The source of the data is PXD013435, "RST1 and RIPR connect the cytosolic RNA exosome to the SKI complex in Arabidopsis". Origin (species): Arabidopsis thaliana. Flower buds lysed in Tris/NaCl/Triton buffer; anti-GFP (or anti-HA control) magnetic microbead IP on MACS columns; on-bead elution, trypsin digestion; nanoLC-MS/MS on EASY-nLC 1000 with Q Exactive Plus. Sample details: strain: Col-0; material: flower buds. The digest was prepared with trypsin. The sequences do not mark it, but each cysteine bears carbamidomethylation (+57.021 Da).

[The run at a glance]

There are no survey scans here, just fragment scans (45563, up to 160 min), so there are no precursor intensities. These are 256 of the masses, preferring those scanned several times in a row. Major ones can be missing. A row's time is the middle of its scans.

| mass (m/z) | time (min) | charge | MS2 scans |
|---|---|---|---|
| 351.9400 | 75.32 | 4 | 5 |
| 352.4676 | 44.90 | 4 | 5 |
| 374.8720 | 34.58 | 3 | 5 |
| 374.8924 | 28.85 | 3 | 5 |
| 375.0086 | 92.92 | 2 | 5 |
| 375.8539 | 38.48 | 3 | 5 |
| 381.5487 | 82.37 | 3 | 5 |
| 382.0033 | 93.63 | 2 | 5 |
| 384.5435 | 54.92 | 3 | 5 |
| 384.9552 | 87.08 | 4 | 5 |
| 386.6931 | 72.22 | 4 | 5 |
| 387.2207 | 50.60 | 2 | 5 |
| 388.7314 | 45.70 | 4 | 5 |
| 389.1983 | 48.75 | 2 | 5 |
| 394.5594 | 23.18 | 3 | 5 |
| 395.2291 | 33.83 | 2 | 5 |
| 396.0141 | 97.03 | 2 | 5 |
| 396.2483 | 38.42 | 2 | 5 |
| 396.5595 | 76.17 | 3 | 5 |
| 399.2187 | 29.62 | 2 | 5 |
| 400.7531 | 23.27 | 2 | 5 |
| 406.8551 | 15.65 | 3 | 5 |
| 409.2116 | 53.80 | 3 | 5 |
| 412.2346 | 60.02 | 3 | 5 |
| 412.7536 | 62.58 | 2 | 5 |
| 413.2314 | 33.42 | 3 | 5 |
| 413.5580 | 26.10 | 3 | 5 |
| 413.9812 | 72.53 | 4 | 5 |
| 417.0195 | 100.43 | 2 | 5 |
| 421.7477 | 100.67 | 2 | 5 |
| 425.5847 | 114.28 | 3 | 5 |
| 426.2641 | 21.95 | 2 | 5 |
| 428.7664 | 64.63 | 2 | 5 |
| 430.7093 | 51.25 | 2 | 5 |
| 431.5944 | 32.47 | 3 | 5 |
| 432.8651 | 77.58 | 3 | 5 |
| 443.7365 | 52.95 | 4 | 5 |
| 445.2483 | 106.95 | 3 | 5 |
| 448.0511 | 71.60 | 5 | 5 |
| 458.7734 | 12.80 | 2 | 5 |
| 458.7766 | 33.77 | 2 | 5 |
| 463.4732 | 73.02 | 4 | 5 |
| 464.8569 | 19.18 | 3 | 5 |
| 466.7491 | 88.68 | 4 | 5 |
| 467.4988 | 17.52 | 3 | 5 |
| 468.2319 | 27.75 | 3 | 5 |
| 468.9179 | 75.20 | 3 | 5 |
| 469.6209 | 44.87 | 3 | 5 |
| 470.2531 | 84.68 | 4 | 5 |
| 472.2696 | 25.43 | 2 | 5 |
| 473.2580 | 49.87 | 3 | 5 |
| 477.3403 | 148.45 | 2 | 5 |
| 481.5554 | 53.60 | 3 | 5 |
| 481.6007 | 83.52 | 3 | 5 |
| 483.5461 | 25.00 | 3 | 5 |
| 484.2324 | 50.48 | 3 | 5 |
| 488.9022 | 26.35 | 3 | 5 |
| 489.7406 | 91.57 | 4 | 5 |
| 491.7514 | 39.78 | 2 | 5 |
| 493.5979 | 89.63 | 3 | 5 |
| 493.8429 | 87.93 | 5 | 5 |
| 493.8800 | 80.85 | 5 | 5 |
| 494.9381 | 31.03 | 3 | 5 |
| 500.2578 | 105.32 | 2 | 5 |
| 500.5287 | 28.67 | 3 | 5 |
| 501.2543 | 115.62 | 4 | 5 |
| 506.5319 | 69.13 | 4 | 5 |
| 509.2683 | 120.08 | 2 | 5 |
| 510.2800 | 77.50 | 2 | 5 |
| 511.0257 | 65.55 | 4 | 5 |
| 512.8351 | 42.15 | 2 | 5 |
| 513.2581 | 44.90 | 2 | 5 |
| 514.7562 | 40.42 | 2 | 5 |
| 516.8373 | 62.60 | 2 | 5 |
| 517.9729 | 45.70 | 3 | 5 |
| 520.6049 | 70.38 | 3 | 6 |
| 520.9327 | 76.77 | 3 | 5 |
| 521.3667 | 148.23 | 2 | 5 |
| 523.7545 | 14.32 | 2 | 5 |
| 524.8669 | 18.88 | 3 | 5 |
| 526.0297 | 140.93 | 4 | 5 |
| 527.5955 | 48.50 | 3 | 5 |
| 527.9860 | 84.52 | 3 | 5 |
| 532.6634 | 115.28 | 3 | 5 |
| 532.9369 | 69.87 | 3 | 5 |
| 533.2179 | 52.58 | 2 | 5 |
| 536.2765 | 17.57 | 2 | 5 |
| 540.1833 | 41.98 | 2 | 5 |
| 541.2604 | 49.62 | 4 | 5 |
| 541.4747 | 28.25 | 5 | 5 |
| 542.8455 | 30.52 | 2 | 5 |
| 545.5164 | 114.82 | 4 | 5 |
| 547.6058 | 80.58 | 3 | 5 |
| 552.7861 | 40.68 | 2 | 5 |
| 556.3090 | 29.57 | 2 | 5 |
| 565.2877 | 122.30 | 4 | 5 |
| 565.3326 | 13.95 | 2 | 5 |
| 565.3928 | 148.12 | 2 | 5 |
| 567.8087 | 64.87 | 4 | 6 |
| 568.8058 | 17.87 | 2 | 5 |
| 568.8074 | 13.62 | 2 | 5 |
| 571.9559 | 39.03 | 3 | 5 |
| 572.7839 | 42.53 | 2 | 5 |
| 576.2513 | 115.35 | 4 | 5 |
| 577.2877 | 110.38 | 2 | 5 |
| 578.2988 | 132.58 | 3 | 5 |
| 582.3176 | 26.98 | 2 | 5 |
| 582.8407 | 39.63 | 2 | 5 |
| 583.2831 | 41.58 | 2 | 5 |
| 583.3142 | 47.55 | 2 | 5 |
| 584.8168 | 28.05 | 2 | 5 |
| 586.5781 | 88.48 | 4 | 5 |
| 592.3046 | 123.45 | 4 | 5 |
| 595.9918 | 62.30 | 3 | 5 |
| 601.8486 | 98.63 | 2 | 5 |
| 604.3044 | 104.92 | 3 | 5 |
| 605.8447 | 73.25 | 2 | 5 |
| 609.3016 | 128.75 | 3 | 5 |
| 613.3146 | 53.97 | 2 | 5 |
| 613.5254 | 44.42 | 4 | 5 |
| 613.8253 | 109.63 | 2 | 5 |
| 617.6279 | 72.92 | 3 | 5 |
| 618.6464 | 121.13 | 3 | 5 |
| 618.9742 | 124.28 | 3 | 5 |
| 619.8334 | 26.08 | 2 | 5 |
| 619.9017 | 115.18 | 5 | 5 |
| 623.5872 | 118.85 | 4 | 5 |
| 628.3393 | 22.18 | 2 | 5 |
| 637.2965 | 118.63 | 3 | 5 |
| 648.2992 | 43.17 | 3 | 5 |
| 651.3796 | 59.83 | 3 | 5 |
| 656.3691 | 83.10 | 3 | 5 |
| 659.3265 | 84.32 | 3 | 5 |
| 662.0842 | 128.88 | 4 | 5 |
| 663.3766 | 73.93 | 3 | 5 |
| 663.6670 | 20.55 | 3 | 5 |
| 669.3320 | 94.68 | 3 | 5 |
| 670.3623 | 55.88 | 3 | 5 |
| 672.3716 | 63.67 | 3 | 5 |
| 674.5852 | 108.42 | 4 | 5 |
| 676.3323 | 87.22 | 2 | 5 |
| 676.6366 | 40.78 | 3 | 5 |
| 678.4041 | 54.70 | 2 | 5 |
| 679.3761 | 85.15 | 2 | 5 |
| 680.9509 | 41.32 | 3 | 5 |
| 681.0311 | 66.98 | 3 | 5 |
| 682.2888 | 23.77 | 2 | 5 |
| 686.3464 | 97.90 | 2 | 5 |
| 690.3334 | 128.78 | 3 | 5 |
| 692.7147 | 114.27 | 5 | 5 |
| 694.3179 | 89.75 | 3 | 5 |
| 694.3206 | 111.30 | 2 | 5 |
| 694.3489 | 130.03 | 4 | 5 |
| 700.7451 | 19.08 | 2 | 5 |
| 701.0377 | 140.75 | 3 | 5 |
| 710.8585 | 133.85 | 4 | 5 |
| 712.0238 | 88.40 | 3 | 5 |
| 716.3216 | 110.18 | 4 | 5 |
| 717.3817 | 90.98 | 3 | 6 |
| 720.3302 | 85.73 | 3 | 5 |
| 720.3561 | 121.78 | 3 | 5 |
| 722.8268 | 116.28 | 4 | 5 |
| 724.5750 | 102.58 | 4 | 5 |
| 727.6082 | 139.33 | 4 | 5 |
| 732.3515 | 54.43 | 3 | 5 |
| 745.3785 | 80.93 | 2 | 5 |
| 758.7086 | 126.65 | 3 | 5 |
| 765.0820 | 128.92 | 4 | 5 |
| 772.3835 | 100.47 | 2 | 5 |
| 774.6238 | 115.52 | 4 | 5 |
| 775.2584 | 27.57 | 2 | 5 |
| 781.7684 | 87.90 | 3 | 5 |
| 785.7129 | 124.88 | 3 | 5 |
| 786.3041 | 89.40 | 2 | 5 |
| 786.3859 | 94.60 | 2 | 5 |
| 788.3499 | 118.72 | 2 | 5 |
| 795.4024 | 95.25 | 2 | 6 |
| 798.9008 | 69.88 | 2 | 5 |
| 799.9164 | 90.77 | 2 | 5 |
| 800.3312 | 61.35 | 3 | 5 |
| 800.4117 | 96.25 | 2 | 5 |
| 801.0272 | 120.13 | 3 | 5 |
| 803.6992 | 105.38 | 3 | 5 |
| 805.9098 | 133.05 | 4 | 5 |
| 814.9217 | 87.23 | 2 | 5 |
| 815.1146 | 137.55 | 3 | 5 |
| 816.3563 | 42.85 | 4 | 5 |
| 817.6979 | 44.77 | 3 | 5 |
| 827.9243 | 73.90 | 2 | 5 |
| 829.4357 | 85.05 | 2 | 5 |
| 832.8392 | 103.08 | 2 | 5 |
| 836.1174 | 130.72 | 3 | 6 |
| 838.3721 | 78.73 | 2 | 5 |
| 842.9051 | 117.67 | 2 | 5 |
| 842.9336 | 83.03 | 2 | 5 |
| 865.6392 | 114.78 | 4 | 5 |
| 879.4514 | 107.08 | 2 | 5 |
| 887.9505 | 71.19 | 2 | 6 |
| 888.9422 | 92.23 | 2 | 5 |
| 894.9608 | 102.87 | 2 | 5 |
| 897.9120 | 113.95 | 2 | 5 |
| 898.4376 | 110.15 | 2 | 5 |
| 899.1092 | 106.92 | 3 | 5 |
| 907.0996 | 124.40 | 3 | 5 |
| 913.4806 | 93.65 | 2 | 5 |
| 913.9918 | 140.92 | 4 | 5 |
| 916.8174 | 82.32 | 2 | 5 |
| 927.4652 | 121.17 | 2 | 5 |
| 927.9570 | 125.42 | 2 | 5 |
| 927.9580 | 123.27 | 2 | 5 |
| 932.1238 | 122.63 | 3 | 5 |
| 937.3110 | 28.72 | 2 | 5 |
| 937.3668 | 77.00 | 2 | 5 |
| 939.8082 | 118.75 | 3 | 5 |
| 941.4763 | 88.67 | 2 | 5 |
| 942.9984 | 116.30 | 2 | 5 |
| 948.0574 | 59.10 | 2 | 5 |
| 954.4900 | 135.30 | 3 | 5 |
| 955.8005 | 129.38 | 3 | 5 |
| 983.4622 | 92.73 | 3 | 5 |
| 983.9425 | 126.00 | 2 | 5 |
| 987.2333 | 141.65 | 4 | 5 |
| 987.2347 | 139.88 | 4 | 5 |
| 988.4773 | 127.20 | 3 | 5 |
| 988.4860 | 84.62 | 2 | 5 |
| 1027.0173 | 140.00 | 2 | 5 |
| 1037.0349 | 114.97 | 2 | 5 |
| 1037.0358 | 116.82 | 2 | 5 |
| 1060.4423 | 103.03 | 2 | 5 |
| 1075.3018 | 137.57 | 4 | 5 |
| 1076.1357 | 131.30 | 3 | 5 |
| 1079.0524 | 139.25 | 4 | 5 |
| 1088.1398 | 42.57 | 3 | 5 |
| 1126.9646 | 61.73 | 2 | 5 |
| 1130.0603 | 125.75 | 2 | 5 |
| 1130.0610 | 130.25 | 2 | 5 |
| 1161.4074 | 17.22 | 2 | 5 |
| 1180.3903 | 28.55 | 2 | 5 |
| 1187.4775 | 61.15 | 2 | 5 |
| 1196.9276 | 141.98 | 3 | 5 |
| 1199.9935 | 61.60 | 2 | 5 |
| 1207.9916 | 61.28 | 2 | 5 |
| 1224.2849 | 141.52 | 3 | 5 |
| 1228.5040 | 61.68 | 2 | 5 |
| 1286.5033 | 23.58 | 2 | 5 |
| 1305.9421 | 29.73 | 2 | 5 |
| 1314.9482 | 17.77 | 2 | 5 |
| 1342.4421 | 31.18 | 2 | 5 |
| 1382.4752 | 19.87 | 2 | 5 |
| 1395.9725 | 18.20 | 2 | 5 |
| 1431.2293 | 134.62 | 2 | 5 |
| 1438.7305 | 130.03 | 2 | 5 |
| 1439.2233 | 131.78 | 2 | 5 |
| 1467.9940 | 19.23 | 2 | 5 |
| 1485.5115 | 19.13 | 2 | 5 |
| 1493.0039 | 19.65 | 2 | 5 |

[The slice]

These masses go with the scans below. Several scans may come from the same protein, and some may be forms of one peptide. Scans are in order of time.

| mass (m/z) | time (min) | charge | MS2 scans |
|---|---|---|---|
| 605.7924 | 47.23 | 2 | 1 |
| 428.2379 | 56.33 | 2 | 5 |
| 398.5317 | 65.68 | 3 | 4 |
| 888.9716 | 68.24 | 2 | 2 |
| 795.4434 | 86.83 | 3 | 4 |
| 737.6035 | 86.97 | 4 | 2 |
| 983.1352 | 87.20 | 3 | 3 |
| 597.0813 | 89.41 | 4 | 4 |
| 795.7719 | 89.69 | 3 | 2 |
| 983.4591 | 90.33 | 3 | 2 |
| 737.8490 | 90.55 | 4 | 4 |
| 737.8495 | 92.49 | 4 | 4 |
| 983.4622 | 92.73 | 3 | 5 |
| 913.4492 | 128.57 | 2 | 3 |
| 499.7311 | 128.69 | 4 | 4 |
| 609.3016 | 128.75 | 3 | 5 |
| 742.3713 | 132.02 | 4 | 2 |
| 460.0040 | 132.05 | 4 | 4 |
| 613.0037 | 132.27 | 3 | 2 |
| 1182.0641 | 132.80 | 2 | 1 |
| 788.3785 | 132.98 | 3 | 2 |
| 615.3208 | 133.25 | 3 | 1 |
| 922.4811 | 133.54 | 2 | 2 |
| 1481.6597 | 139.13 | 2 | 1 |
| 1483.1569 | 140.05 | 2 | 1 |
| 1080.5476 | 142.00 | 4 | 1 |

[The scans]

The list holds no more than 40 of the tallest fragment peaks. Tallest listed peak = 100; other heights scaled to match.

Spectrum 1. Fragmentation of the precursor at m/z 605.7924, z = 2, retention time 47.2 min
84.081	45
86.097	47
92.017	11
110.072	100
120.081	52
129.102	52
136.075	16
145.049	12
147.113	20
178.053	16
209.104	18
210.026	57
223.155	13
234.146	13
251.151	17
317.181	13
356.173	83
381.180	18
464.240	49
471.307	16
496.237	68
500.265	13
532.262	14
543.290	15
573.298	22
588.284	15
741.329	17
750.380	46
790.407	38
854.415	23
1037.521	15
Match: FAHLCTVM[Oxidation]SK with an M+1 precursor - confident
Protein: Pyridoxamine 5'-phosphate oxidase family protein (At3g21140, Q8L637)
Peak identities:
immonium H 110.072
b3 356.173
y8 2+ 496.237
y1-H2O 129.102
immonium F 120.081
y8-CH4SO 2+ 464.240
immonium L/I 86.097
immonium K-NH3 84.081
y7 854.415
y1 147.113
y3 381.180
internal AH 209.104
internal HL 251.151
y6 741.329
y2 234.146
y3-CH4SO 317.181
internal HL-CO 223.155

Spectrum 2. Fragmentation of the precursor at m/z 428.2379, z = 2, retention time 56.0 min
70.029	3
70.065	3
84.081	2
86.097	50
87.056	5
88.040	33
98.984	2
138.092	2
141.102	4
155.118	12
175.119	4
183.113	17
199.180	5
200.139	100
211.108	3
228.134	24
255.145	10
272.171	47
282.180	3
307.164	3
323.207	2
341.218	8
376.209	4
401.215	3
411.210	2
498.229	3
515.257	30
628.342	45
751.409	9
Match: NLLNEPR - confident
Protein: Pyridoxamine 5'-phosphate oxidase family protein (At3g21140, Q8L637)
Peak identities:
a2 200.139
immonium L/I 86.097
y2 272.171
y5 628.342
y4 515.257
b2 228.134
y2-NH3 255.145
b3 341.218
a1 87.056
y1 175.119
y3 401.215
immonium P 70.065
y4-NH3 498.229
b2-NH3 211.108
b3-H2O 323.207

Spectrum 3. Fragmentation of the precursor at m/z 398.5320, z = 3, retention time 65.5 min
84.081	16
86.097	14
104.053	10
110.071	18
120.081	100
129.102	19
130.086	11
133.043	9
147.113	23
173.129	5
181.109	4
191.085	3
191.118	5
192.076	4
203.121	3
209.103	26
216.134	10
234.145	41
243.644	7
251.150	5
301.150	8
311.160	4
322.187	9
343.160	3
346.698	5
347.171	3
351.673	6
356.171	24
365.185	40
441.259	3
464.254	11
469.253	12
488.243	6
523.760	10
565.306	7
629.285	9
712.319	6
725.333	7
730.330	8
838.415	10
Match: FAHLCTVMSK - confident
Protein: Pyridoxamine 5'-phosphate oxidase family protein (At3g21140, Q8L637)
Peak identities:
immonium F 120.081
y2 234.145
y3 365.185
internal AH 209.103
b3 356.171
y1 147.113
y1-H2O 129.102
immonium H 110.071
immonium K-NH3 84.081
immonium L/I 86.097
b4 469.253
y1-NH3 130.086
y4 464.254
y2-H2O 216.134
immonium M 104.053
y9 2+ 523.760
y7 838.415
immonium C(cam) 133.043
internal AHL 322.187
b5 629.285
b6 730.330
y6 725.333
y5 565.306
y8 2+ 488.243
b6-H2O 712.319
internal HL 251.150
a2 191.118
internal AH-CO 181.109
a4 441.259
y3-H2O 347.171

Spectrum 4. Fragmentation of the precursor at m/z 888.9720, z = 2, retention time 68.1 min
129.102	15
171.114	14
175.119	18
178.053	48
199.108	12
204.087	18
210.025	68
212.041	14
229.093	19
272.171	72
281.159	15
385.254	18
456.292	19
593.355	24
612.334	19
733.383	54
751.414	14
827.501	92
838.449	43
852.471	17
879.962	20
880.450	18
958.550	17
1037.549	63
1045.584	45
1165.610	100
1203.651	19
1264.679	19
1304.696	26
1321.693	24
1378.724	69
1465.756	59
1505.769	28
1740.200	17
Match: TPISGGVQNATSAHALPR - confident
Protein: Pyridoxamine 5'-phosphate oxidase family protein (At3g21140, Q8L637)
Peak identities:
y11 1165.610
y2 272.171
y14 1378.724
y10 1037.549
y15 1465.756
y15 2+ 733.383
y17 2+ 838.449
b16 1505.769
y13 1321.693
y5 593.355
parent-H2O 2+ 879.962
y12 1264.679
b7 612.334
y4 456.292
parent-NH3 2+ 880.450
y1 175.119
y3 385.254
y8 852.471
a2 171.114
y7 751.414
b2 199.108

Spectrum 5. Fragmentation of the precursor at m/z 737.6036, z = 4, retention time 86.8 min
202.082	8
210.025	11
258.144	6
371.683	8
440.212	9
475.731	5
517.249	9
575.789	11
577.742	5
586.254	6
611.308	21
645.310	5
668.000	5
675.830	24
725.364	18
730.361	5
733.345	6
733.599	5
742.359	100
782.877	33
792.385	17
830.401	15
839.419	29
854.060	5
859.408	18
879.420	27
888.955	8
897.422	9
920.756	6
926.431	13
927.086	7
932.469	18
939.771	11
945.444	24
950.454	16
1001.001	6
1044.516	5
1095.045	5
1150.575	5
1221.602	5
Match: LGSNSNGETSHSVIDVEASLAHPQGGGGNR - confident
Protein: Pyridoxamine 5'-phosphate oxidase family protein (At3g21140, Q8L637)
Peak identities:
y8 742.359
y16 2+ 782.877
y17 2+ 839.419
y9 879.420
y29 3+ 945.444
y14 2+ 675.830
y13 2+ 611.308
y26 3+ 859.408
y15 2+ 725.364
y19 2+ 932.469
y24 3+ 792.385
y10 950.454
y25 3+ 830.401
y28 3+ 926.431
y12 2+ 575.789
y27 3+ 897.422
y6 517.249
y9 2+ 440.212
y8 2+ 371.683
y18 2+ 888.955
internal SN 202.082
parent-NH3 4+ 733.345
b3 258.144
b12 2+ 586.254
y20 2+ 1001.001
y12 1150.575
y10 2+ 475.731
parent-NH3 4+ M+1 733.599
b12-NH3 2+ 577.742
y7 645.310
y22 2+ 1095.045
y21 2+ 1044.516
y13 1221.602
y22 3+ 730.361

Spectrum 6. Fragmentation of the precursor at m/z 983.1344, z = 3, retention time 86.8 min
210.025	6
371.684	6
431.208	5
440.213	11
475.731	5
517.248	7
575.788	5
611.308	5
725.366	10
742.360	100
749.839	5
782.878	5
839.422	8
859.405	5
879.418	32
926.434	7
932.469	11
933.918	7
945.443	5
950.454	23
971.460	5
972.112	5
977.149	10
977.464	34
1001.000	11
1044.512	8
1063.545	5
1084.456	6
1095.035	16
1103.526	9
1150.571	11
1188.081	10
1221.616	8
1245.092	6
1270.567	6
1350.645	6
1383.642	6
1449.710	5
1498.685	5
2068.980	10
The same neutral mass as scan 5, at another charge and at about the same time. Recurring here: that scan's y16 2+, y17 2+, y19 2+, y20 2+, y21 2+, y22 2+, y28 3+ and y29 3+.
Match: LGSNSNGETSHSVIDVEASLAHPQGGGGNR - confident
Protein: Pyridoxamine 5'-phosphate oxidase family protein (At3g21140, Q8L637)
Peak identities:
y8 742.360
parent-NH3 3+ 977.464
y9 879.418
y10 950.454
y22 2+ 1095.035
y9 2+ 440.213
y12 1150.571
y19 2+ 932.469
y20 2+ 1001.000
y24 2+ 1188.081
b21 2068.980
y15 2+ 725.366
b22 2+ 1103.526
y17 2+ 839.422
y21 2+ 1044.512
y13 1221.616
y28 3+ 926.434
y6 517.248
b19-H2O 2+ 933.918
y14 1350.645
y25 2+ 1245.092
b13 1270.567
b14 1383.642
b11 1084.456
y8 2+ 371.684
b15 1498.685
y11 1063.545
b15 2+ 749.839
y12 2+ 575.788
y15 1449.710
y16 2+ 782.878
y29 3+ 945.443
y13 2+ 611.308
y10 2+ 475.731

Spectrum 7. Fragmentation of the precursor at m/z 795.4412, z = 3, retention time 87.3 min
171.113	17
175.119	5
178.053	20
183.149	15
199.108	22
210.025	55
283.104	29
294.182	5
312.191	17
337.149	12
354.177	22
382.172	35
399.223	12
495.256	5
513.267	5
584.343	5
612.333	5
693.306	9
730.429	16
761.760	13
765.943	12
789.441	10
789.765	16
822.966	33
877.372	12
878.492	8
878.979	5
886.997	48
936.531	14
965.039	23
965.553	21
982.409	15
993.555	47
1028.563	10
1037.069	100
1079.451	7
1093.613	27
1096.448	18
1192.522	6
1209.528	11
Relative to scan 4, the neutral mass is about 607.37 Da heavier. The peaks in common include that scan's b2, b7 and y1. Moved by the same mass, divided by the ion's charge: scan 4's y15 2+ to 1037.069 (y21 2+ here).
Match: TPISGGVQNATSAHALPRPALAVR - fairly confident
Protein: Pyridoxamine 5'-phosphate oxidase family protein (At3g21140, Q8L637)
Peak identities:
y21 2+ 1037.069
y17 2+ 886.997
y20 2+ 993.555
y16 2+ 822.966
y22 2+ 1093.613
y19 2+ 965.039
b2 199.108
a2 171.113
b3 312.191
parent-NH3 3+ 789.765
y14 2+ 730.429
y18 2+ 936.531
y23 3+ 761.760
b4 399.223
y15 2+ 765.943
parent-H2O 3+ 789.441
y21-NH3 2+ 1028.563
y17-NH3 2+ 878.492
a7 584.343
y1 175.119
b3-H2O 294.182
b6-H2O 495.256
b7 612.333
b6 513.267

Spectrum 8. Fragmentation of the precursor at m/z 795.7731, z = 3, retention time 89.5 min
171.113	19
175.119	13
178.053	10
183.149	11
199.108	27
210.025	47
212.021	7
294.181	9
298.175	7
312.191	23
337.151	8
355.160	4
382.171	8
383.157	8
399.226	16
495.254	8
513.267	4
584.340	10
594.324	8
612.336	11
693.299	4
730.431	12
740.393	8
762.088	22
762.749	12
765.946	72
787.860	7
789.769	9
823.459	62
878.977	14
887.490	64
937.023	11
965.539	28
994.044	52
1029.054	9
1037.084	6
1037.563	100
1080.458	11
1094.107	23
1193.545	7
Compared with scan 7, this peptide measures about 1.00 Da heavier. The peaks in common include that scan's b2, b3, b4, b6, b7, y1, y14 2+ and y15 2+. Moved by the same mass, divided by the ion's charge: scan 7's y16 2+ to 823.459, y17 2+ to 887.490, y18 2+ to 937.023, y19 2+ to 965.539, y20 2+ to 994.044.
Match: TPISGGVQN[Deamidated]ATSAHALPRPALAVR - fairly confident
Protein: Pyridoxamine 5'-phosphate oxidase family protein (At3g21140, Q8L637)
Peak identities:
y21 2+ 1037.563
y15 2+ 765.946
y17 2+ 887.490
y16 2+ 823.459
y20 2+ 994.044
y19 2+ 965.539
b2 199.108
b3 312.191
y22 2+ 1094.107
y23 3+ 762.088
a2 171.113
b4 399.226
y17-NH3 2+ 878.977
y1 175.119
y14 2+ 730.431
y18 2+ 937.023
b7 612.336
a7 584.340
b3-H2O 294.181
parent-H2O 3+ 789.769
y21-NH3 2+ 1029.054
b7-H2O 594.324
b8 740.393
b6-H2O 495.254
internal PIS 298.175
b6 513.267

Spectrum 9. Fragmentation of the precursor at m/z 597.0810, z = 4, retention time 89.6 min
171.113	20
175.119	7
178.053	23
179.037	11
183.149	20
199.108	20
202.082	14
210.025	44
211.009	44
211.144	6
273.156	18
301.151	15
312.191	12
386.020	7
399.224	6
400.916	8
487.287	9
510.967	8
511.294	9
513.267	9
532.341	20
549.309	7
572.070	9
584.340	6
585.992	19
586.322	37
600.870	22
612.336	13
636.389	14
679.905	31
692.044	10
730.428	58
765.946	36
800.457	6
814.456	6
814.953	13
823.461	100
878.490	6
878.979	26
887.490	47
The same neutral mass as scan 8, at another charge and at about the same time. Recurring here: scan 8's b4, b6, b7, y1, y14 2+, y15 2+, y16 2+ and y17 2+.
Match: TPISGGVQN[Deamidated]ATSAHALPRPALAVR - confident
Protein: Pyridoxamine 5'-phosphate oxidase family protein (At3g21140, Q8L637)
Peak identities:
y16 2+ 823.461
y14 2+ 730.428
y17 2+ 887.490
y15 2+ 765.946
y13 2+ 679.905
y17-NH3 2+ 878.979
y11 2+ 600.870
b2 199.108
internal PI-CO 183.149
a2 171.113
y10 2+ 532.341
internal SGGV 301.151
y12 2+ 636.389
internal SGG 202.082
y16-NH3 2+ 814.953
b7 612.336
b3 312.191
y21 3+ 692.044
y14 3+ 487.287
b6 513.267
y11 3+ 400.916
y15 3+ 510.967
y16 3+ 549.309
y1 175.119
y17-H2O 2+ 878.490
internal PI 211.144
y16-H2O 2+ 814.456
b4 399.224
a7 584.340

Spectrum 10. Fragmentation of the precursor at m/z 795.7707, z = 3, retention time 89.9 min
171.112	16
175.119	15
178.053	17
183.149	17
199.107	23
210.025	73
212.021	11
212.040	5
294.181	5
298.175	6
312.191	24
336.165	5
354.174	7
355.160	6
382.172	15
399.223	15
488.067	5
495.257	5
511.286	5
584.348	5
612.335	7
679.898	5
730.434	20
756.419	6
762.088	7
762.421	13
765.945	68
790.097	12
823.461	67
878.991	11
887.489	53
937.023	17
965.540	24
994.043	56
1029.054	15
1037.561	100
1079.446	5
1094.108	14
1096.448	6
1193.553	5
The same neutral mass as scan 9, at another charge and at about the same time. Recurring here: that scan's b4, b7, y1, y13 2+, y14 2+, y15 2+, y16 2+ and y17 2+.
Match: TPISGGVQN[Deamidated]ATSAHALPRPALAVR - fairly confident
Protein: Pyridoxamine 5'-phosphate oxidase family protein (At3g21140, Q8L637)
Peak identities:
y21 2+ 1037.561
y15 2+ 765.945
y16 2+ 823.461
y20 2+ 994.043
y17 2+ 887.489
b3 312.191
y19 2+ 965.540
b2 199.107
y14 2+ 730.434
y18 2+ 937.023
a2 171.112
y21-NH3 2+ 1029.054
b4 399.223
y1 175.119
y22 2+ 1094.108
y23 3+ M+1 762.421
parent-NH3 3+ 790.097
b7 612.335
y23 3+ 762.088
internal PIS 298.175
internal PISGGV 511.286
y13 2+ 679.898
b6-H2O 495.257
b3-H2O 294.181

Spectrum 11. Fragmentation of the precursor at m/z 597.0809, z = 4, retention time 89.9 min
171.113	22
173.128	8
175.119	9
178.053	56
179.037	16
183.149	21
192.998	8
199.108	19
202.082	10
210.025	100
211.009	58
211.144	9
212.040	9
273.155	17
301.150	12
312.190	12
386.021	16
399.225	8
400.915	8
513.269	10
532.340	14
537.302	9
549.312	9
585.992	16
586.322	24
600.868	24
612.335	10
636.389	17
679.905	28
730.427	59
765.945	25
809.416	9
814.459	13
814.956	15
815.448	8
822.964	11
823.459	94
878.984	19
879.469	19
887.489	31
The same precursor as scan 9 and at about the same time. The peaks in common include scan 9's y11 3+, y12 2+, y13 2+, y14 2+, y15 2+, y16 2+, y16 3+ and y17 2+.
Match: TPISGGVQN[Deamidated]ATSAHALPRPALAVR - fairly confident / TPISGGVQ[Deamidated]NATSAHALPRPALAVR - doubtful
Protein: Pyridoxamine 5'-phosphate oxidase family protein (At3g21140, Q8L637)
Peak identities for the first candidate:
y16 2+ 823.459
y14 2+ 730.427
y17 2+ 887.489
y13 2+ 679.905
y15 2+ 765.945
y11 2+ 600.868
a2 171.113
internal PI-CO 183.149
b2 199.108
y12 2+ 636.389
y16-H2O 2+ M+1 814.956
y10 2+ 532.340
y16-H2O 2+ 814.459
b3 312.190
internal SGGV 301.150
b6 513.269
b7 612.335
internal SGG 202.082
y16 3+ 549.312
y1 175.119
internal PI 211.144
y11 3+ 400.915
b4 399.225

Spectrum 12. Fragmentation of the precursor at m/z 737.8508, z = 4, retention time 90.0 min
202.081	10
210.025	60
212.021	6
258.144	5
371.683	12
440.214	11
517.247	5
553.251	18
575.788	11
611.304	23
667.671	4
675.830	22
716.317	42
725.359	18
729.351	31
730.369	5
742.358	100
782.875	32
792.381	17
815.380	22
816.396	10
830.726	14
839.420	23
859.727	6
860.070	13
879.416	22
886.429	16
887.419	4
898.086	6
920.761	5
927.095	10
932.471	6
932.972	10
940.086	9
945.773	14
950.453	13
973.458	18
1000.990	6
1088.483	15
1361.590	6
Against scan 5, the neutral mass is about 0.99 Da heavier. Recurring here: scan 5's y14 2+, y15 2+, y16 2+, y17 2+, y19 2+, y20 2+, y22 3+ and y24 3+. Shifted by that mass, divided by the ion's charge: that scan's y25 3+ to 830.726, y26 3+ to 859.727, y29 3+ to 945.773.
Match: LGSNSN[Deamidated]GETSHSVIDVEASLAHPQGGGGNR - leaning / LGSN[Deamidated]SNGETSHSVIDVEASLAHPQGGGGNR - doubtful / LGSNSNGETSHSVIDVEASLAHPQGGGGNR with an M+1 precursor - doubtful
Protein: Pyridoxamine 5'-phosphate oxidase family protein (At3g21140, Q8L637)
Peak identities for the first candidate:
y8 742.358
y16 2+ 782.875
y13 2+ 611.304
y17 2+ 839.420
y14 2+ 675.830
y9 879.416
y15 2+ 725.359
y24 3+ 792.381
y25 3+ 830.726
y29 3+ 945.773
y10 950.453
y8 2+ 371.683
y9 2+ 440.214
y12 2+ 575.788
internal SN 202.081
y19 2+ M+1 932.972
y20 2+ 1000.990
y26 3+ 859.727
y19 2+ 932.471
y6 517.247
b3 258.144
y22 3+ 730.369
b28 3+ 887.419
y20 3+ 667.671

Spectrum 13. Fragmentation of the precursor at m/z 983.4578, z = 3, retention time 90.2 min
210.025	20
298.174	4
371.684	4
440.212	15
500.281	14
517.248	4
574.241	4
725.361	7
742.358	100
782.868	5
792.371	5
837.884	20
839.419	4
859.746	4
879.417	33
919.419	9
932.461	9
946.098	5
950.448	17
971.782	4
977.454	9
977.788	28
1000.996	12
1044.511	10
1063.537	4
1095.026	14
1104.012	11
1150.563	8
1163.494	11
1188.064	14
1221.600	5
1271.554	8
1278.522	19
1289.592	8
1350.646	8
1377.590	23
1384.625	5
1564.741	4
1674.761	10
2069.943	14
Compared with scan 5, the neutral mass is about 0.97 Da heavier. Shared peaks include that scan's y13, y15 2+, y16 2+, y17 2+, y19 2+, y20 2+, y21 2+ and y22 2+.
Match: LGSNSN[Deamidated]GETSHSVIDVEASLAHPQGGGGNR - fairly confident / LGSN[Deamidated]SNGETSHSVIDVEASLAHPQGGGGNR - doubtful
Protein: Pyridoxamine 5'-phosphate oxidase family protein (At3g21140, Q8L637)
Peak identities for the first candidate:
y8 742.358
y9 879.417
parent-NH3 3+ 977.788
y10 950.448
y9 2+ 440.212
b21 2069.943
y22 2+ 1095.026
y24 2+ 1188.064
y20 2+ 1000.996
b22 2+ 1104.012
y21 2+ 1044.511
y19 2+ 932.461
parent-H2O 3+ 977.454
y14 1350.646
y12 1150.563
b13 1271.554
y15 2+ 725.361
y16 2+ 782.868
b14 1384.625
y13 1221.600
y16 1564.741
y17 2+ 839.419
b6 574.241
y8 2+ 371.684
y11 1063.537
y6 517.248

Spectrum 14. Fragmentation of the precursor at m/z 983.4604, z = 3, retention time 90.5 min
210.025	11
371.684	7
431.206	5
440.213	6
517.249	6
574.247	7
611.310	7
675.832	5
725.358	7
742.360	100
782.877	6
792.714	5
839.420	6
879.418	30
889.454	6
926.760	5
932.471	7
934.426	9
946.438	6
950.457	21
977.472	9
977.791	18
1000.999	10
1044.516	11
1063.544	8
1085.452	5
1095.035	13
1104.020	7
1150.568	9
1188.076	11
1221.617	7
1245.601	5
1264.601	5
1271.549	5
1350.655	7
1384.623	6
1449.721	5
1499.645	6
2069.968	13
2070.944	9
The same precursor as scan 13 and at about the same time. Shared peaks include that scan's y15 2+, y16 2+, y17 2+, y19 2+, y20 2+, y21 2+, y22 2+ and y24 2+.
Match: LGSNSN[Deamidated]GETSHSVIDVEASLAHPQGGGGNR - fairly confident
Protein: Pyridoxamine 5'-phosphate oxidase family protein (At3g21140, Q8L637)
Peak identities:
y8 742.360
y9 879.418
y10 950.457
parent-NH3 3+ 977.791
b21 2069.968
y22 2+ 1095.035
y24 2+ 1188.076
y21 2+ 1044.516
y20 2+ 1000.999
y12 1150.568
b19-H2O 2+ 934.426
y11 1063.544
y19 2+ 932.471
y15 2+ 725.358
b22 2+ 1104.020
y13 2+ 611.310
y8 2+ 371.684
y14 1350.655
b6 574.247
y13 1221.617
y6 517.249
b14 1384.623
y16 2+ 782.877
y9 2+ 440.213
y17 2+ 839.420
b11 1085.452
y28 3+ 926.760
y14 2+ 675.832
y15 1449.721
b13 1271.549

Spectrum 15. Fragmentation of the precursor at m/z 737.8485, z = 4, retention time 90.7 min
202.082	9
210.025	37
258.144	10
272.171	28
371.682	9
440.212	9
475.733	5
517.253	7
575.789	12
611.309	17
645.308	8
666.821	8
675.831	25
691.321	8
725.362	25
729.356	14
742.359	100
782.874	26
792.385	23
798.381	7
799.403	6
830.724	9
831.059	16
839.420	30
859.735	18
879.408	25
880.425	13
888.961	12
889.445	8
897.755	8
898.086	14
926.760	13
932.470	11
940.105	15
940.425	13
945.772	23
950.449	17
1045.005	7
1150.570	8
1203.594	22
The same neutral mass as scan 14, in a different charge state and at about the same time. Shared peaks include that scan's y12, y13 2+, y14 2+, y15 2+, y16 2+, y17 2+, y19 2+ and y28 3+.
Match: LGSNSN[Deamidated]GETSHSVIDVEASLAHPQGGGGNR - leaning / LGSN[Deamidated]SNGETSHSVIDVEASLAHPQGGGGNR - doubtful
Protein: Pyridoxamine 5'-phosphate oxidase family protein (At3g21140, Q8L637)
Peak identities for the first candidate:
y8 742.359
y17 2+ 839.420
y16 2+ 782.874
y15 2+ 725.362
y14 2+ 675.831
y9 879.408
y29 3+ 945.772
y24 3+ 792.385
y13-H2O 1203.594
y26 3+ 859.735
y13 2+ 611.309
y10 950.449
y25 3+ M+1 831.059
y27 3+ M+1 898.086
y28 3+ 926.760
y18 2+ 888.961
y12 2+ 575.789
y19 2+ 932.470
b3 258.144
internal SN 202.082
y9 2+ 440.212
y8 2+ 371.682
y25 3+ 830.724
y7 645.308
y12 1150.570
y14-H2O 2+ 666.821
y27 3+ 897.755
y6 517.253
y10 2+ 475.733

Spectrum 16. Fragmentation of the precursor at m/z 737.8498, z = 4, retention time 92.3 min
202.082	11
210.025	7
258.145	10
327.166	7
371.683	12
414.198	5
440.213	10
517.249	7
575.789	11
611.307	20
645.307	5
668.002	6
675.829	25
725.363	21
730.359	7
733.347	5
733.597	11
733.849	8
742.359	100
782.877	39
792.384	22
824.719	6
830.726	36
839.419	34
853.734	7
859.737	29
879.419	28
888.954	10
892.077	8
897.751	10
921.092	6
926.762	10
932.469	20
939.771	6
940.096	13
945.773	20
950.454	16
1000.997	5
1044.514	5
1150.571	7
Same neutral mass as scan 14, in a different charge state, but 2 min later. Shared peaks include that scan's y14 2+, y15 2+, y16 2+, y17 2+, y19 2+, y20 2+, y21 2+ and y28 3+.
Match: LGSNSN[Deamidated]GETSHSVIDVEASLAHPQGGGGNR - leaning / LGSN[Deamidated]SNGETSHSVIDVEASLAHPQGGGGNR - doubtful
Protein: Pyridoxamine 5'-phosphate oxidase family protein (At3g21140, Q8L637)
Peak identities for the first candidate:
y8 742.359
y16 2+ 782.877
y25 3+ 830.726
y17 2+ 839.419
y26 3+ 859.737
y9 879.419
y14 2+ 675.829
y24 3+ 792.384
y15 2+ 725.363
y29 3+ 945.773
y13 2+ 611.307
y19 2+ 932.469
y10 950.454
y8 2+ 371.683
y12 2+ 575.789
internal SN 202.082
parent-NH3 4+ 733.597
y28 3+ 926.762
y9 2+ 440.213
y18 2+ 888.954
b3 258.145
y27 3+ 897.751
parent-NH3 4+ M+1 733.849
y12 1150.571
y6 517.249
y22 3+ 730.359
y20 2+ 1000.997
y7 645.307
parent-H2O 4+ 733.347
y21 2+ 1044.514

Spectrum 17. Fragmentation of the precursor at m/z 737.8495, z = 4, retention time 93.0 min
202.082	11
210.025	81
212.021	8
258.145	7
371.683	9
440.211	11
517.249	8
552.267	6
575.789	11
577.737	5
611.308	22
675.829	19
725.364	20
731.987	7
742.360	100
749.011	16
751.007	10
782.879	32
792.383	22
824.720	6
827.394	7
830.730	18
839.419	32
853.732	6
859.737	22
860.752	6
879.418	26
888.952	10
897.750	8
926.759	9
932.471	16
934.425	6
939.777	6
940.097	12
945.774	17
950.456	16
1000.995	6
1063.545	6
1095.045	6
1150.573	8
Same neutral mass as scan 14, in a different charge state, but 2 min later. Recurring here: that scan's y14 2+, y15 2+, y16 2+, y17 2+, y19 2+, y20 2+, y22 2+ and y28 3+.
Match: LGSNSN[Deamidated]GETSHSVIDVEASLAHPQGGGGNR - leaning / LGSN[Deamidated]SNGETSHSVIDVEASLAHPQGGGGNR - doubtful
Protein: Pyridoxamine 5'-phosphate oxidase family protein (At3g21140, Q8L637)
Peak identities for the first candidate:
y8 742.360
y17 2+ 839.419
y16 2+ 782.879
y9 879.418
y24 3+ 792.383
y26 3+ 859.737
y13 2+ 611.308
y15 2+ 725.364
y14 2+ 675.829
y25 3+ 830.730
y29 3+ 945.774
y19 2+ 932.471
y10 950.456
y9 2+ 440.211
y12 2+ 575.789
internal SN 202.082
y18 2+ 888.952
y28 3+ 926.759
y8 2+ 371.683
y27 3+ 897.750
y6 517.249
y12 1150.573
b3 258.145
y20 2+ 1000.995
y22 2+ 1095.045
y11 1063.545
b19-H2O 2+ 934.425
b12-H2O 2+ 577.737

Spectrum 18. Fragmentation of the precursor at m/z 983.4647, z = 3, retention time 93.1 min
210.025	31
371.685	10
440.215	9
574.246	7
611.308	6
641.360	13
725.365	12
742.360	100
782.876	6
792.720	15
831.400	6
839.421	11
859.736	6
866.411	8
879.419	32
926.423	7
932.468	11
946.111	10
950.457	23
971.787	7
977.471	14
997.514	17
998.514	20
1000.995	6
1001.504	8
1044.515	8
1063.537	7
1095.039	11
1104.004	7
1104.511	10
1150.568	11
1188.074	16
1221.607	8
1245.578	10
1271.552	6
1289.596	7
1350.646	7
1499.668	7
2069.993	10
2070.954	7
Same precursor as scan 14, but 3 min later. Shared peaks include that scan's y15 2+, y16 2+, y17 2+, y19 2+, y20 2+, y21 2+, y22 2+ and y24 2+.
Match: LGSNSN[Deamidated]GETSHSVIDVEASLAHPQGGGGNR - fairly confident
Protein: Pyridoxamine 5'-phosphate oxidase family protein (At3g21140, Q8L637)
Peak identities:
y8 742.360
y9 879.419
y10 950.457
y24 2+ 1188.074
parent-H2O 3+ 977.471
y15 2+ 725.365
y17 2+ 839.421
y22 2+ 1095.039
y19 2+ 932.468
y12 1150.568
b22 2+ M+1 1104.511
y25 2+ 1245.578
y8 2+ 371.685
y9 2+ 440.215
y20 2+ M+1 1001.504
y13 1221.607
y21 2+ 1044.515
y11 1063.537
b15 1499.668
y14 1350.646
b22 2+ 1104.004
b6 574.246
y16 2+ 782.876
y13 2+ 611.308
b13 1271.552
y20 2+ 1000.995

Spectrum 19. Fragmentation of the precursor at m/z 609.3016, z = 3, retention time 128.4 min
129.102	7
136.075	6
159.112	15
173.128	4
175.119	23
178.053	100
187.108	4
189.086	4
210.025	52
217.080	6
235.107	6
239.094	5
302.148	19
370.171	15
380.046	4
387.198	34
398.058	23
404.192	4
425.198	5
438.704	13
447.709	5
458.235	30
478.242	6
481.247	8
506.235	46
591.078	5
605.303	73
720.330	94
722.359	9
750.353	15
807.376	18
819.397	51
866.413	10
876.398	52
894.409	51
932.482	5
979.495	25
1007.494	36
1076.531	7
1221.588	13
Match: REGYPFGSLVDFAPDR - confident
Protein: Pyridoxamine 5'-phosphate oxidase family protein (At3g21140, Q8L637)
Peak identities:
y6 720.330
y5 605.303
b8-H2O 876.398
b8 894.409
y7 819.397
b4 506.235
b9 1007.494
y3 387.198
y4 458.235
a9 979.495
y1 175.119
b5 2+ 302.148
b7 807.376
b6 750.353
y3-NH3 370.171
b8-H2O 2+ 438.704
b11 1221.588
a8 866.413
a6 722.359
y10 1076.531
a4 478.242
immonium Y 136.075
y8 932.482
b8 2+ 447.709
b7 2+ 404.192

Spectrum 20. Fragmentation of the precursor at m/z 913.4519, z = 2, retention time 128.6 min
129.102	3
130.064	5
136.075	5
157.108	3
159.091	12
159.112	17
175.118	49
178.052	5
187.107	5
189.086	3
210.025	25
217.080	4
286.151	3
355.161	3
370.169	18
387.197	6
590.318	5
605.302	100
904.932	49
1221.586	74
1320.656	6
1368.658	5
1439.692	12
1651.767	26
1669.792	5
The same neutral mass as scan 19, in a different charge state and at about the same time. Recurring here: that scan's b11, y1, y3 and y5.
Match: REGYPFGSLVDFAPDR - fairly confident
Protein: Pyridoxamine 5'-phosphate oxidase family protein (At3g21140, Q8L637)
Peak identities:
y5 605.302
b11 1221.586
parent-NH3 2+ 904.932
y1 175.118
b15 1651.767
y3-NH3 370.169
b13 1439.692
y12 1320.656
y3 387.197
y15 1669.792
immonium Y 136.075
b12 1368.658
y1-H2O 157.108
b2 286.151

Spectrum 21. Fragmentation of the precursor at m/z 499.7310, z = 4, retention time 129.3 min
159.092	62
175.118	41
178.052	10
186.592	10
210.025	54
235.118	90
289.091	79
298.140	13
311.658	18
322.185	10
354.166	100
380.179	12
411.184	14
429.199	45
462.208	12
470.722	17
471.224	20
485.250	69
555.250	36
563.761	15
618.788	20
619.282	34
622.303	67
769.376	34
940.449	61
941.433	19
Match: HPHGPSEQWGNFHYFR - confident
Protein: Pyridoxamine 5'-phosphate oxidase family protein (At3g21140, Q8L637)
Peak identities:
b3-H2O 354.166
b2 235.118
y3 485.250
y4 622.303
immonium W 159.092
y7 940.449
b4 429.199
y1 175.118
y8-NH3 2+ 555.250
y9-NH3 2+ 619.282
y5 769.376
y7 2+ M+1 471.224
y4 2+ 311.658
y7 2+ 470.722
y8 2+ 563.761
b4-H2O 411.184
b6-H2O 2+ 298.140
y7-NH3 2+ 462.208
b3 2+ 186.592
y2 322.185

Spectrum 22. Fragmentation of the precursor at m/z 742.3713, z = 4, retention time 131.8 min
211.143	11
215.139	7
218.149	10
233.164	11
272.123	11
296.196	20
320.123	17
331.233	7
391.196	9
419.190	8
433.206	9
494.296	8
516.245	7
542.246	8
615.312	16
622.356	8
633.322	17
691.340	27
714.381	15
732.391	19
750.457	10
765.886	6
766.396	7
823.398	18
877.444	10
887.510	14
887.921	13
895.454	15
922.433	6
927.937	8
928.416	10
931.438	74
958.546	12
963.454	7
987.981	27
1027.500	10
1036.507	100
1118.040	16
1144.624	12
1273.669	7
Match: VTLFGDVYPLSEDEQEWAHKQYIAK - confident
Protein: Pyridoxamine 5'-phosphate oxidase family protein (At3g21140, Q8L637)
Peak identities:
y17 2+ 1036.507
y15 2+ 931.438
y17 3+ 691.340
y16 2+ 987.981
b3-H2O 296.196
b7 732.391
y13 2+ 823.398
b6 633.322
internal FGD 320.123
y18 2+ 1118.040
b6-H2O 615.312
b8 895.454
b7-H2O 714.381
y7 887.510
y14 2+ 887.921
y8 958.546
y9 1144.624
internal PL 211.143
internal GDV 272.123
b8-H2O 877.444
y2 218.149
y17-H2O 2+ 1027.500
y6 750.457
internal LFGD 433.206
internal PLSED 542.246
y5 622.356
y4 494.296
internal FGDV 419.190
y3 331.233
y10 1273.669
internal TL 215.139
y15-H2O 2+ 922.433
y12 2+ 765.886

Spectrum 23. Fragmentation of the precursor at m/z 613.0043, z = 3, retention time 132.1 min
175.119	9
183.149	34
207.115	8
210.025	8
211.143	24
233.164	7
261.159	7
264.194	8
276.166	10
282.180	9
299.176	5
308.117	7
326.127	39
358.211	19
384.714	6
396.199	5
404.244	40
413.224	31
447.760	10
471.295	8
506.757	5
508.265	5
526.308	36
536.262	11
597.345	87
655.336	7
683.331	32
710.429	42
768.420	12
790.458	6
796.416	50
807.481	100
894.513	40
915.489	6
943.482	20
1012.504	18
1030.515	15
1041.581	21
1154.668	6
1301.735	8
Match: MGHPIFLFSPLAIHTR - confident
Protein: Pyridoxamine 5'-phosphate oxidase family protein (At3g21140, Q8L637)
Peak identities:
y7 807.481
y5 597.345
b7 796.416
y6 710.429
y7 2+ 404.244
y8 894.513
b3 326.127
y4 526.308
internal PI-CO 183.149
b6 683.331
y3 413.224
internal PI 211.143
y9 1041.581
b8 943.482
internal PIF 358.211
b9-H2O 1012.504
b9 1030.515
a7 768.420
b5 536.262
y2 276.166
y8 2+ 447.760
y1 175.119
internal PLA 282.180
y11 1301.735
internal PIFL 471.295
y3 2+ 207.115
internal IF-CO 233.164
b3-H2O 308.117
internal IF 261.159
a6 655.336
y10 1154.668
a8 915.489
y7-NH3 790.458
a5 508.265
y3-NH3 396.199
y5 2+ 299.176
b9-H2O 2+ 506.757

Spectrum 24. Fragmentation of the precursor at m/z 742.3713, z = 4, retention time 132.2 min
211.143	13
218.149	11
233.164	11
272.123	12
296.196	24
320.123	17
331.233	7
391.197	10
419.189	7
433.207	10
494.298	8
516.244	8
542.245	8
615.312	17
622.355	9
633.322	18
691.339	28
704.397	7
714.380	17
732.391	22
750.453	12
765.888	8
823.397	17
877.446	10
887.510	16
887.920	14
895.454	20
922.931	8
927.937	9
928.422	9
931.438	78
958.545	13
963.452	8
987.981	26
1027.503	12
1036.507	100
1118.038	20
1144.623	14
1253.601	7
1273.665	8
Same precursor as scan 22 and at about the same time. The peaks in common include scan 22's y12 2+, y13 2+, y14 2+, y15 2+, y16 2+, y17 2+, y17 3+ and y18 2+.
Match: VTLFGDVYPLSEDEQEWAHKQYIAK - confident
Protein: Pyridoxamine 5'-phosphate oxidase family protein (At3g21140, Q8L637)
Peak identities:
y17 2+ 1036.507
y15 2+ 931.438
y17 3+ 691.339
y16 2+ 987.981
b3-H2O 296.196
b7 732.391
y18 2+ 1118.038
b8 895.454
b6 633.322
internal FGD 320.123
y13 2+ 823.397
b7-H2O 714.380
b6-H2O 615.312
y7 887.510
y9 1144.623
y14 2+ 887.920
internal PL 211.143
y8 958.545
y17-H2O 2+ 1027.503
y6 750.453
internal GDV 272.123
y2 218.149
b8-H2O 877.446
internal LFGD 433.207
y5 622.355
internal PLSED 542.245
y4 494.298
y12 2+ 765.888
y10 1273.665
y15-NH3 2+ 922.931
y3 331.233
internal FGDV 419.189
y21 2+ 1253.601
a7 704.397

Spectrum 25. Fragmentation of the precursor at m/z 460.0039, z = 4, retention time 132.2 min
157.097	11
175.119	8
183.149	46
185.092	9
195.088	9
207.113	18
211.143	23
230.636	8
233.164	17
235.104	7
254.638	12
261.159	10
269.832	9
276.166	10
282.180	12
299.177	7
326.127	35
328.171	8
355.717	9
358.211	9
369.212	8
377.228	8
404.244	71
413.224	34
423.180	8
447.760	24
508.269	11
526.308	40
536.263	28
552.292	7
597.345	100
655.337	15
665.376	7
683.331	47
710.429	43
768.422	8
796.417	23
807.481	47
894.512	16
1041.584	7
The same neutral mass as scan 23, in a different charge state and at about the same time. The peaks in common include scan 23's y5, y5 2+, y6, y7, y7 2+, y8, y8 2+ and y9.
Match: MGHPIFLFSPLAIHTR - confident
Protein: Pyridoxamine 5'-phosphate oxidase family protein (At3g21140, Q8L637)
Peak identities:
y5 597.345
y7 2+ 404.244
b6 683.331
y7 807.481
internal PI-CO 183.149
y6 710.429
y4 526.308
b3 326.127
y3 413.224
b5 536.263
y8 2+ 447.760
internal PI 211.143
b7 796.417
internal IF-CO 233.164
y8 894.512
a6 655.337
internal PLA 282.180
a5 508.269
internal SP-CO 157.097
internal IF 261.159
y2 276.166
y6 2+ 355.717
internal SP 185.092
y7 3+ 269.832
internal PIF 358.211
internal GH 195.088
a7 768.422
internal SPLA 369.212
b4 423.180
y1 175.119
y5 2+ 299.177
y9 1041.584

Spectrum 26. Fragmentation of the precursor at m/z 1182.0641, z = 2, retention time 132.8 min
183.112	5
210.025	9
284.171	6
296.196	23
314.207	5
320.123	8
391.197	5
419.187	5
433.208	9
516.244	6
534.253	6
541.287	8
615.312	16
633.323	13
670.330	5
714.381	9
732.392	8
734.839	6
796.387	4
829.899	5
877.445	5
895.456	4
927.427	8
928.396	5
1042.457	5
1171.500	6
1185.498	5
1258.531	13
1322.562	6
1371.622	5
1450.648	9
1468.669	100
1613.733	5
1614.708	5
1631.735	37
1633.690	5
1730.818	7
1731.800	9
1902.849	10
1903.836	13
Compared with scan 22, this peptide measures about 603.34 Da lighter. Recurring here: scan 22's b6, b7 and b8. Moved by the same mass, divided by the ion's charge: scan 22's y7 to 284.171 (y2 here), y9 to 541.287 (y4 here), y10 to 670.330 (y5 here), y17 2+ to 734.839 (y12 2+ here).
Match: VTLFGDVYPLSEDEQEWAHK - confident
Protein: Pyridoxamine 5'-phosphate oxidase family protein (At3g21140, Q8L637)
Peak identities:
y12 1468.669
y13 1631.735
b3-H2O 296.196
b6-H2O 615.312
b6 633.323
y16 M+1 1903.836
y10 1258.531
y16 1902.849
y12-H2O 1450.648
b7-H2O 714.381
internal LFGD 433.208
internal FGD 320.123
y7 927.427
y4 541.287
b7 732.392
y12 2+ 734.839
y9 1171.500
y2 284.171
y8 1042.457
b3 314.207
y11 1371.622
y13-H2O 1613.733
b8-H2O 877.445
b2-H2O 183.112
y13-NH3 1614.708
y5 670.330
b8 895.456

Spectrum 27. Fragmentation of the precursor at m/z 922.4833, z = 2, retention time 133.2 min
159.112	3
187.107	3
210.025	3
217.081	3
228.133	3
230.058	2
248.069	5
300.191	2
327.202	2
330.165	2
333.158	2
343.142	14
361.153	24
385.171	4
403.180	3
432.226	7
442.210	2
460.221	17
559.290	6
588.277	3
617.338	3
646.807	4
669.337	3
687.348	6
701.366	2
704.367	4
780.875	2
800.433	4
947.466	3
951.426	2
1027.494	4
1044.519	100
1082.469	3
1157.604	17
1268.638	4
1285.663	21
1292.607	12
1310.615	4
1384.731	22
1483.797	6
Match: CSLVVQIPGWSGLSNAR - fairly confident
Protein: Pyridoxamine 5'-phosphate oxidase family protein (At3g21140, Q8L637)
Peak identities:
y10 1044.519
b3 361.153
y13 1384.731
y12 1285.663
b4 460.221
y11 1157.604
b3-H2O 343.142
a4 432.226
b6 687.348
b5 559.290
y14 1483.797
b2 248.069
y7 704.367
y10-NH3 1027.494
y12-NH3 1268.638
b7 800.433
internal VQ 228.133
b6-H2O 669.337
y6 617.338
y9 947.466
b4-H2O 442.210
internal VVQ 327.202
internal SLV 300.191
a3 333.158
b2-H2O 230.058

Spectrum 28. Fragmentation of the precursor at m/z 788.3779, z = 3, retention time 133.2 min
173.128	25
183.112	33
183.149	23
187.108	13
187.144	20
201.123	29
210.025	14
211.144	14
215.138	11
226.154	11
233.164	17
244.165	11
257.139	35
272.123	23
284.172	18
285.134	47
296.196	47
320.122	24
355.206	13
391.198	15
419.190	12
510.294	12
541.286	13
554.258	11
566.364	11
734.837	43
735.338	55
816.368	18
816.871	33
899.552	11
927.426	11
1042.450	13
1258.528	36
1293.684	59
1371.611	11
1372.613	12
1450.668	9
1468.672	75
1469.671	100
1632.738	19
The same neutral mass as scan 26, in a different charge state and at about the same time. The peaks in common include that scan's y2, y4, y7, y8, y10, y11, y12 and y12 2+.
Match: VTLFGDVYPLSEDEQEWAHK - confident
Protein: Pyridoxamine 5'-phosphate oxidase family protein (At3g21140, Q8L637)
Peak identities:
y12 M+1 1469.671
y12 1468.672
y12 2+ M+1 735.338
b3-H2O 296.196
y12 2+ 734.837
y10 1258.528
y13 2+ M+1 816.871
b2-H2O 183.112
b2 201.123
a2 173.128
internal FGD 320.122
internal GDV 272.123
y13 2+ 816.368
y2 284.172
y3 355.206
y4 541.286
y8 1042.450
y11 M+1 1372.613
internal FGDV 419.190
y11 1371.611
y7 927.426
y12-H2O 1450.668

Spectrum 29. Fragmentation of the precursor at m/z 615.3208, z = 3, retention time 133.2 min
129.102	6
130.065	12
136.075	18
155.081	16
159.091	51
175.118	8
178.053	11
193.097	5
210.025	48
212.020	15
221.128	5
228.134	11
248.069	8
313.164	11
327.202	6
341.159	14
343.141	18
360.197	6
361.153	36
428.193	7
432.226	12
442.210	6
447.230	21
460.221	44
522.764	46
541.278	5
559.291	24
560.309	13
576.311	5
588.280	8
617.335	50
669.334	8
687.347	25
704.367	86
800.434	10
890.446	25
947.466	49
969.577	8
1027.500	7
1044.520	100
Same neutral mass as scan 27, in a different charge state and at about the same time. Recurring here: that scan's b4, b5, b6, b7, y6, y7, y9 and y10.
Match: CSLVVQIPGWSGLSNAR - confident
Protein: Pyridoxamine 5'-phosphate oxidase family protein (At3g21140, Q8L637)
Peak identities:
y10 1044.520
y7 704.367
immonium W 159.091
y6 617.335
y9 947.466
y10 2+ 522.764
b4 460.221
b3 361.153
y8 890.446
b6 687.347
b5 559.291
y4 447.230
b3-H2O 343.141
internal PG 155.081
internal PGW 341.159
y5 560.309
a4 432.226
internal VQ 228.134
b7 800.434
b2 248.069
b6-H2O 669.334
y1 175.118
internal PGWS 428.193
y10-NH3 1027.500
b4-H2O 442.210
internal VVQ 327.202
y3 360.197
b5-H2O 541.278

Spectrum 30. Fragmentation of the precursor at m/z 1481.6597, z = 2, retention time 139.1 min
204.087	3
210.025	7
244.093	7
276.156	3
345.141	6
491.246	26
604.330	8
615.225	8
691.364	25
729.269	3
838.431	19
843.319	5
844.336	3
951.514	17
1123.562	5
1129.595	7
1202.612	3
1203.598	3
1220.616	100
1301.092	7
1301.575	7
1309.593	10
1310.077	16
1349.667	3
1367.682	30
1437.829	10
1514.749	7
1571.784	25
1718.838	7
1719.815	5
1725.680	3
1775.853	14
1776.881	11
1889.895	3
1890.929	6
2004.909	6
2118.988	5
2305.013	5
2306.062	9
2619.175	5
Match: NETPSEGEDNNGFGFFPGDIFSLSQEK - confident
Protein: Pyridoxamine 5'-phosphate oxidase family protein (At3g21140, Q8L637)
Peak identities:
y11 1220.616
y12 1367.682
y4 491.246
y14 1571.784
y6 691.364
y7 838.431
y8 951.514
y16 1775.853
y24 2+ 1309.593
internal PSEGED 615.225
y5 604.330
y13 1514.749
y15 1718.838
b2 244.093
y24-NH3 2+ 1301.092
b3 345.141
y21 2305.013
y10 1123.562
y19 2118.988
y11-H2O 1202.612
y11-NH3 1203.598
y12-H2O 1349.667
b16-NH3 1725.680
y17 1889.895
b8 844.336
y2 276.156

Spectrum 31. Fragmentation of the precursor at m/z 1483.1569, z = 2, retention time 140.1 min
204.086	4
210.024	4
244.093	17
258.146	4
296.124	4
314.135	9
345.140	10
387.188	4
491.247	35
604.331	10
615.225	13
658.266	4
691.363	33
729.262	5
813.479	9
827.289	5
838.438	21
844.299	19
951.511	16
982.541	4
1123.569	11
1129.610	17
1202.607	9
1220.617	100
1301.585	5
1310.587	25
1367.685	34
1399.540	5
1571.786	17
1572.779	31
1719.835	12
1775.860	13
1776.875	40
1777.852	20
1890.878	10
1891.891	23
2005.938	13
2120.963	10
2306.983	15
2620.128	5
Match: NETPSEGEDNN[Deamidated]GFGFFPGDIFSLSQEK with an M+2 precursor - leaning / NETPSEGEDNNGFGFFPGDIFSLSQEK with an M+3 precursor - doubtful
Protein: Pyridoxamine 5'-phosphate oxidase family protein (At3g21140, Q8L637)
Peak identities for the first candidate:
y11 1220.617
y16 M+1 1776.875
y4 491.247
y12 1367.685
y6 691.363
y14 M+1 1572.779
y17 M+1 1891.891
y7 838.438
y14 1571.786
b2 244.093
y8 951.511
y16 1775.860
internal PSEGED 615.225
y10 1123.569
y17 1890.878
b3 345.140
y5 604.331
y11-H2O 1202.607
internal PSE 314.135
y3-NH3 387.188
b6 658.266
internal PSE-H2O 296.124
y2-H2O 258.146

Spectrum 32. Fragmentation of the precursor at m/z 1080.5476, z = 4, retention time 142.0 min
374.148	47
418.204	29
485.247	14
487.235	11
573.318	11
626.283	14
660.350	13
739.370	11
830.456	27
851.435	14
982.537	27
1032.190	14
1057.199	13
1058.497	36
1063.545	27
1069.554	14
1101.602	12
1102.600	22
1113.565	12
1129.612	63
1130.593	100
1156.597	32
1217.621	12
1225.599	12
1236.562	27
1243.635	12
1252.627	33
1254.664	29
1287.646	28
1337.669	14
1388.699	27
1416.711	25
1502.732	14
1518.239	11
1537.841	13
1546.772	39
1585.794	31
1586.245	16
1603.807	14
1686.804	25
Match: MQNISDIYFIGGFGTVAWVDVKEYEGLQPDKIAVDGGER with an M+2 precursor - tentative
Protein: Pyridoxamine 5'-phosphate oxidase family protein (At3g21140, Q8L637), if the peptide is right
Peak identities:
b3 374.148
y29 2+ 1546.772
y11 1156.597
y4 418.204
y23 2+ 1287.646
b10 1225.599
b4 487.235

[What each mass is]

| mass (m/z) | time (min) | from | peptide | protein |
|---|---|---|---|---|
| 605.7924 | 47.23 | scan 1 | FAHLCTVM[Oxidation]SK with an M+1 precursor | Pyridoxamine 5'-phosphate oxidase family protein (Q8L637) |
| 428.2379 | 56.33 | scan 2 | NLLNEPR | Pyridoxamine 5'-phosphate oxidase family protein (Q8L637) |
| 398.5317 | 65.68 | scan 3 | FAHLCTVMSK | Pyridoxamine 5'-phosphate oxidase family protein (Q8L637) |
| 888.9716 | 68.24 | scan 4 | TPISGGVQNATSAHALPR | Pyridoxamine 5'-phosphate oxidase family protein (Q8L637) |
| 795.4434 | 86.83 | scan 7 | TPISGGVQNATSAHALPRPALAVR | Pyridoxamine 5'-phosphate oxidase family protein (Q8L637) |
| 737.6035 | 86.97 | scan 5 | LGSNSNGETSHSVIDVEASLAHPQGGGGNR | Pyridoxamine 5'-phosphate oxidase family protein (Q8L637) |
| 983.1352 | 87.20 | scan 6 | LGSNSNGETSHSVIDVEASLAHPQGGGGNR | Pyridoxamine 5'-phosphate oxidase family protein (Q8L637) |
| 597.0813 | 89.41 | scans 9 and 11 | TPISGGVQN[Deamidated]ATSAHALPRPALAVR | Pyridoxamine 5'-phosphate oxidase family protein (Q8L637) |
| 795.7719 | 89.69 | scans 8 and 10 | TPISGGVQN[Deamidated]ATSAHALPRPALAVR | Pyridoxamine 5'-phosphate oxidase family protein (Q8L637) |
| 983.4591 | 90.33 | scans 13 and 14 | LGSNSN[Deamidated]GETSHSVIDVEASLAHPQGGGGNR | Pyridoxamine 5'-phosphate oxidase family protein (Q8L637) |
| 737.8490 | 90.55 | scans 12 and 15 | LGSNSN[Deamidated]GETSHSVIDVEASLAHPQGGGGNR (site uncertain) | Pyridoxamine 5'-phosphate oxidase family protein (Q8L637) |
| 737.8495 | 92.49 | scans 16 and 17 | LGSNSN[Deamidated]GETSHSVIDVEASLAHPQGGGGNR (site uncertain) | Pyridoxamine 5'-phosphate oxidase family protein (Q8L637) |
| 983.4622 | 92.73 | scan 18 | LGSNSN[Deamidated]GETSHSVIDVEASLAHPQGGGGNR | Pyridoxamine 5'-phosphate oxidase family protein (Q8L637) |
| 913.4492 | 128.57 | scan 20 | REGYPFGSLVDFAPDR | Pyridoxamine 5'-phosphate oxidase family protein (Q8L637) |
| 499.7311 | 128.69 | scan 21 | HPHGPSEQWGNFHYFR | Pyridoxamine 5'-phosphate oxidase family protein (Q8L637) |
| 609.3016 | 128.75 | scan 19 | REGYPFGSLVDFAPDR | Pyridoxamine 5'-phosphate oxidase family protein (Q8L637) |
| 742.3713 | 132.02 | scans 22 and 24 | VTLFGDVYPLSEDEQEWAHKQYIAK | Pyridoxamine 5'-phosphate oxidase family protein (Q8L637) |
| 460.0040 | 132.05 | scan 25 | MGHPIFLFSPLAIHTR | Pyridoxamine 5'-phosphate oxidase family protein (Q8L637) |
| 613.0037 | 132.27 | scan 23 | MGHPIFLFSPLAIHTR | Pyridoxamine 5'-phosphate oxidase family protein (Q8L637) |
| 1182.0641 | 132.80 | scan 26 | VTLFGDVYPLSEDEQEWAHK | Pyridoxamine 5'-phosphate oxidase family protein (Q8L637) |
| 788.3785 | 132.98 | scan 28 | VTLFGDVYPLSEDEQEWAHK | Pyridoxamine 5'-phosphate oxidase family protein (Q8L637) |
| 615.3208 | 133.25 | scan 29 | CSLVVQIPGWSGLSNAR | Pyridoxamine 5'-phosphate oxidase family protein (Q8L637) |
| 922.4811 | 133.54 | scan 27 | CSLVVQIPGWSGLSNAR | Pyridoxamine 5'-phosphate oxidase family protein (Q8L637) |
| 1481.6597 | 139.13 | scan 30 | NETPSEGEDNNGFGFFPGDIFSLSQEK | Pyridoxamine 5'-phosphate oxidase family protein (Q8L637) |
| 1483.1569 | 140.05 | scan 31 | NETPSEGEDNN[Deamidated]GFGFFPGDIFSLSQEK with an M+2 precursor (uncertain) | Pyridoxamine 5'-phosphate oxidase family protein (Q8L637) |
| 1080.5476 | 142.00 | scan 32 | MQNISDIYFIGGFGTVAWVDVKEYEGLQPDKIAVDGGER with an M+2 precursor (uncertain) | Pyridoxamine 5'-phosphate oxidase family protein (Q8L637), if the peptide is right |

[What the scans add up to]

- Scans 1, 2, 3, 4, 5, 6, 7, 8, 9, 10, 11, 12, 13, 14, 15, 16, 17, 18, 19, 20, 21, 22, 23, 24, 25, 26, 27, 28, 29, 30 and 31: 12 peptides of Pyridoxamine 5'-phosphate oxidase family protein (At3g21140, Q8L637). These scans cover residues 63-119, 125-148, 156-165 and 170-266 of its 387 residues. Scan 32 may belong here too.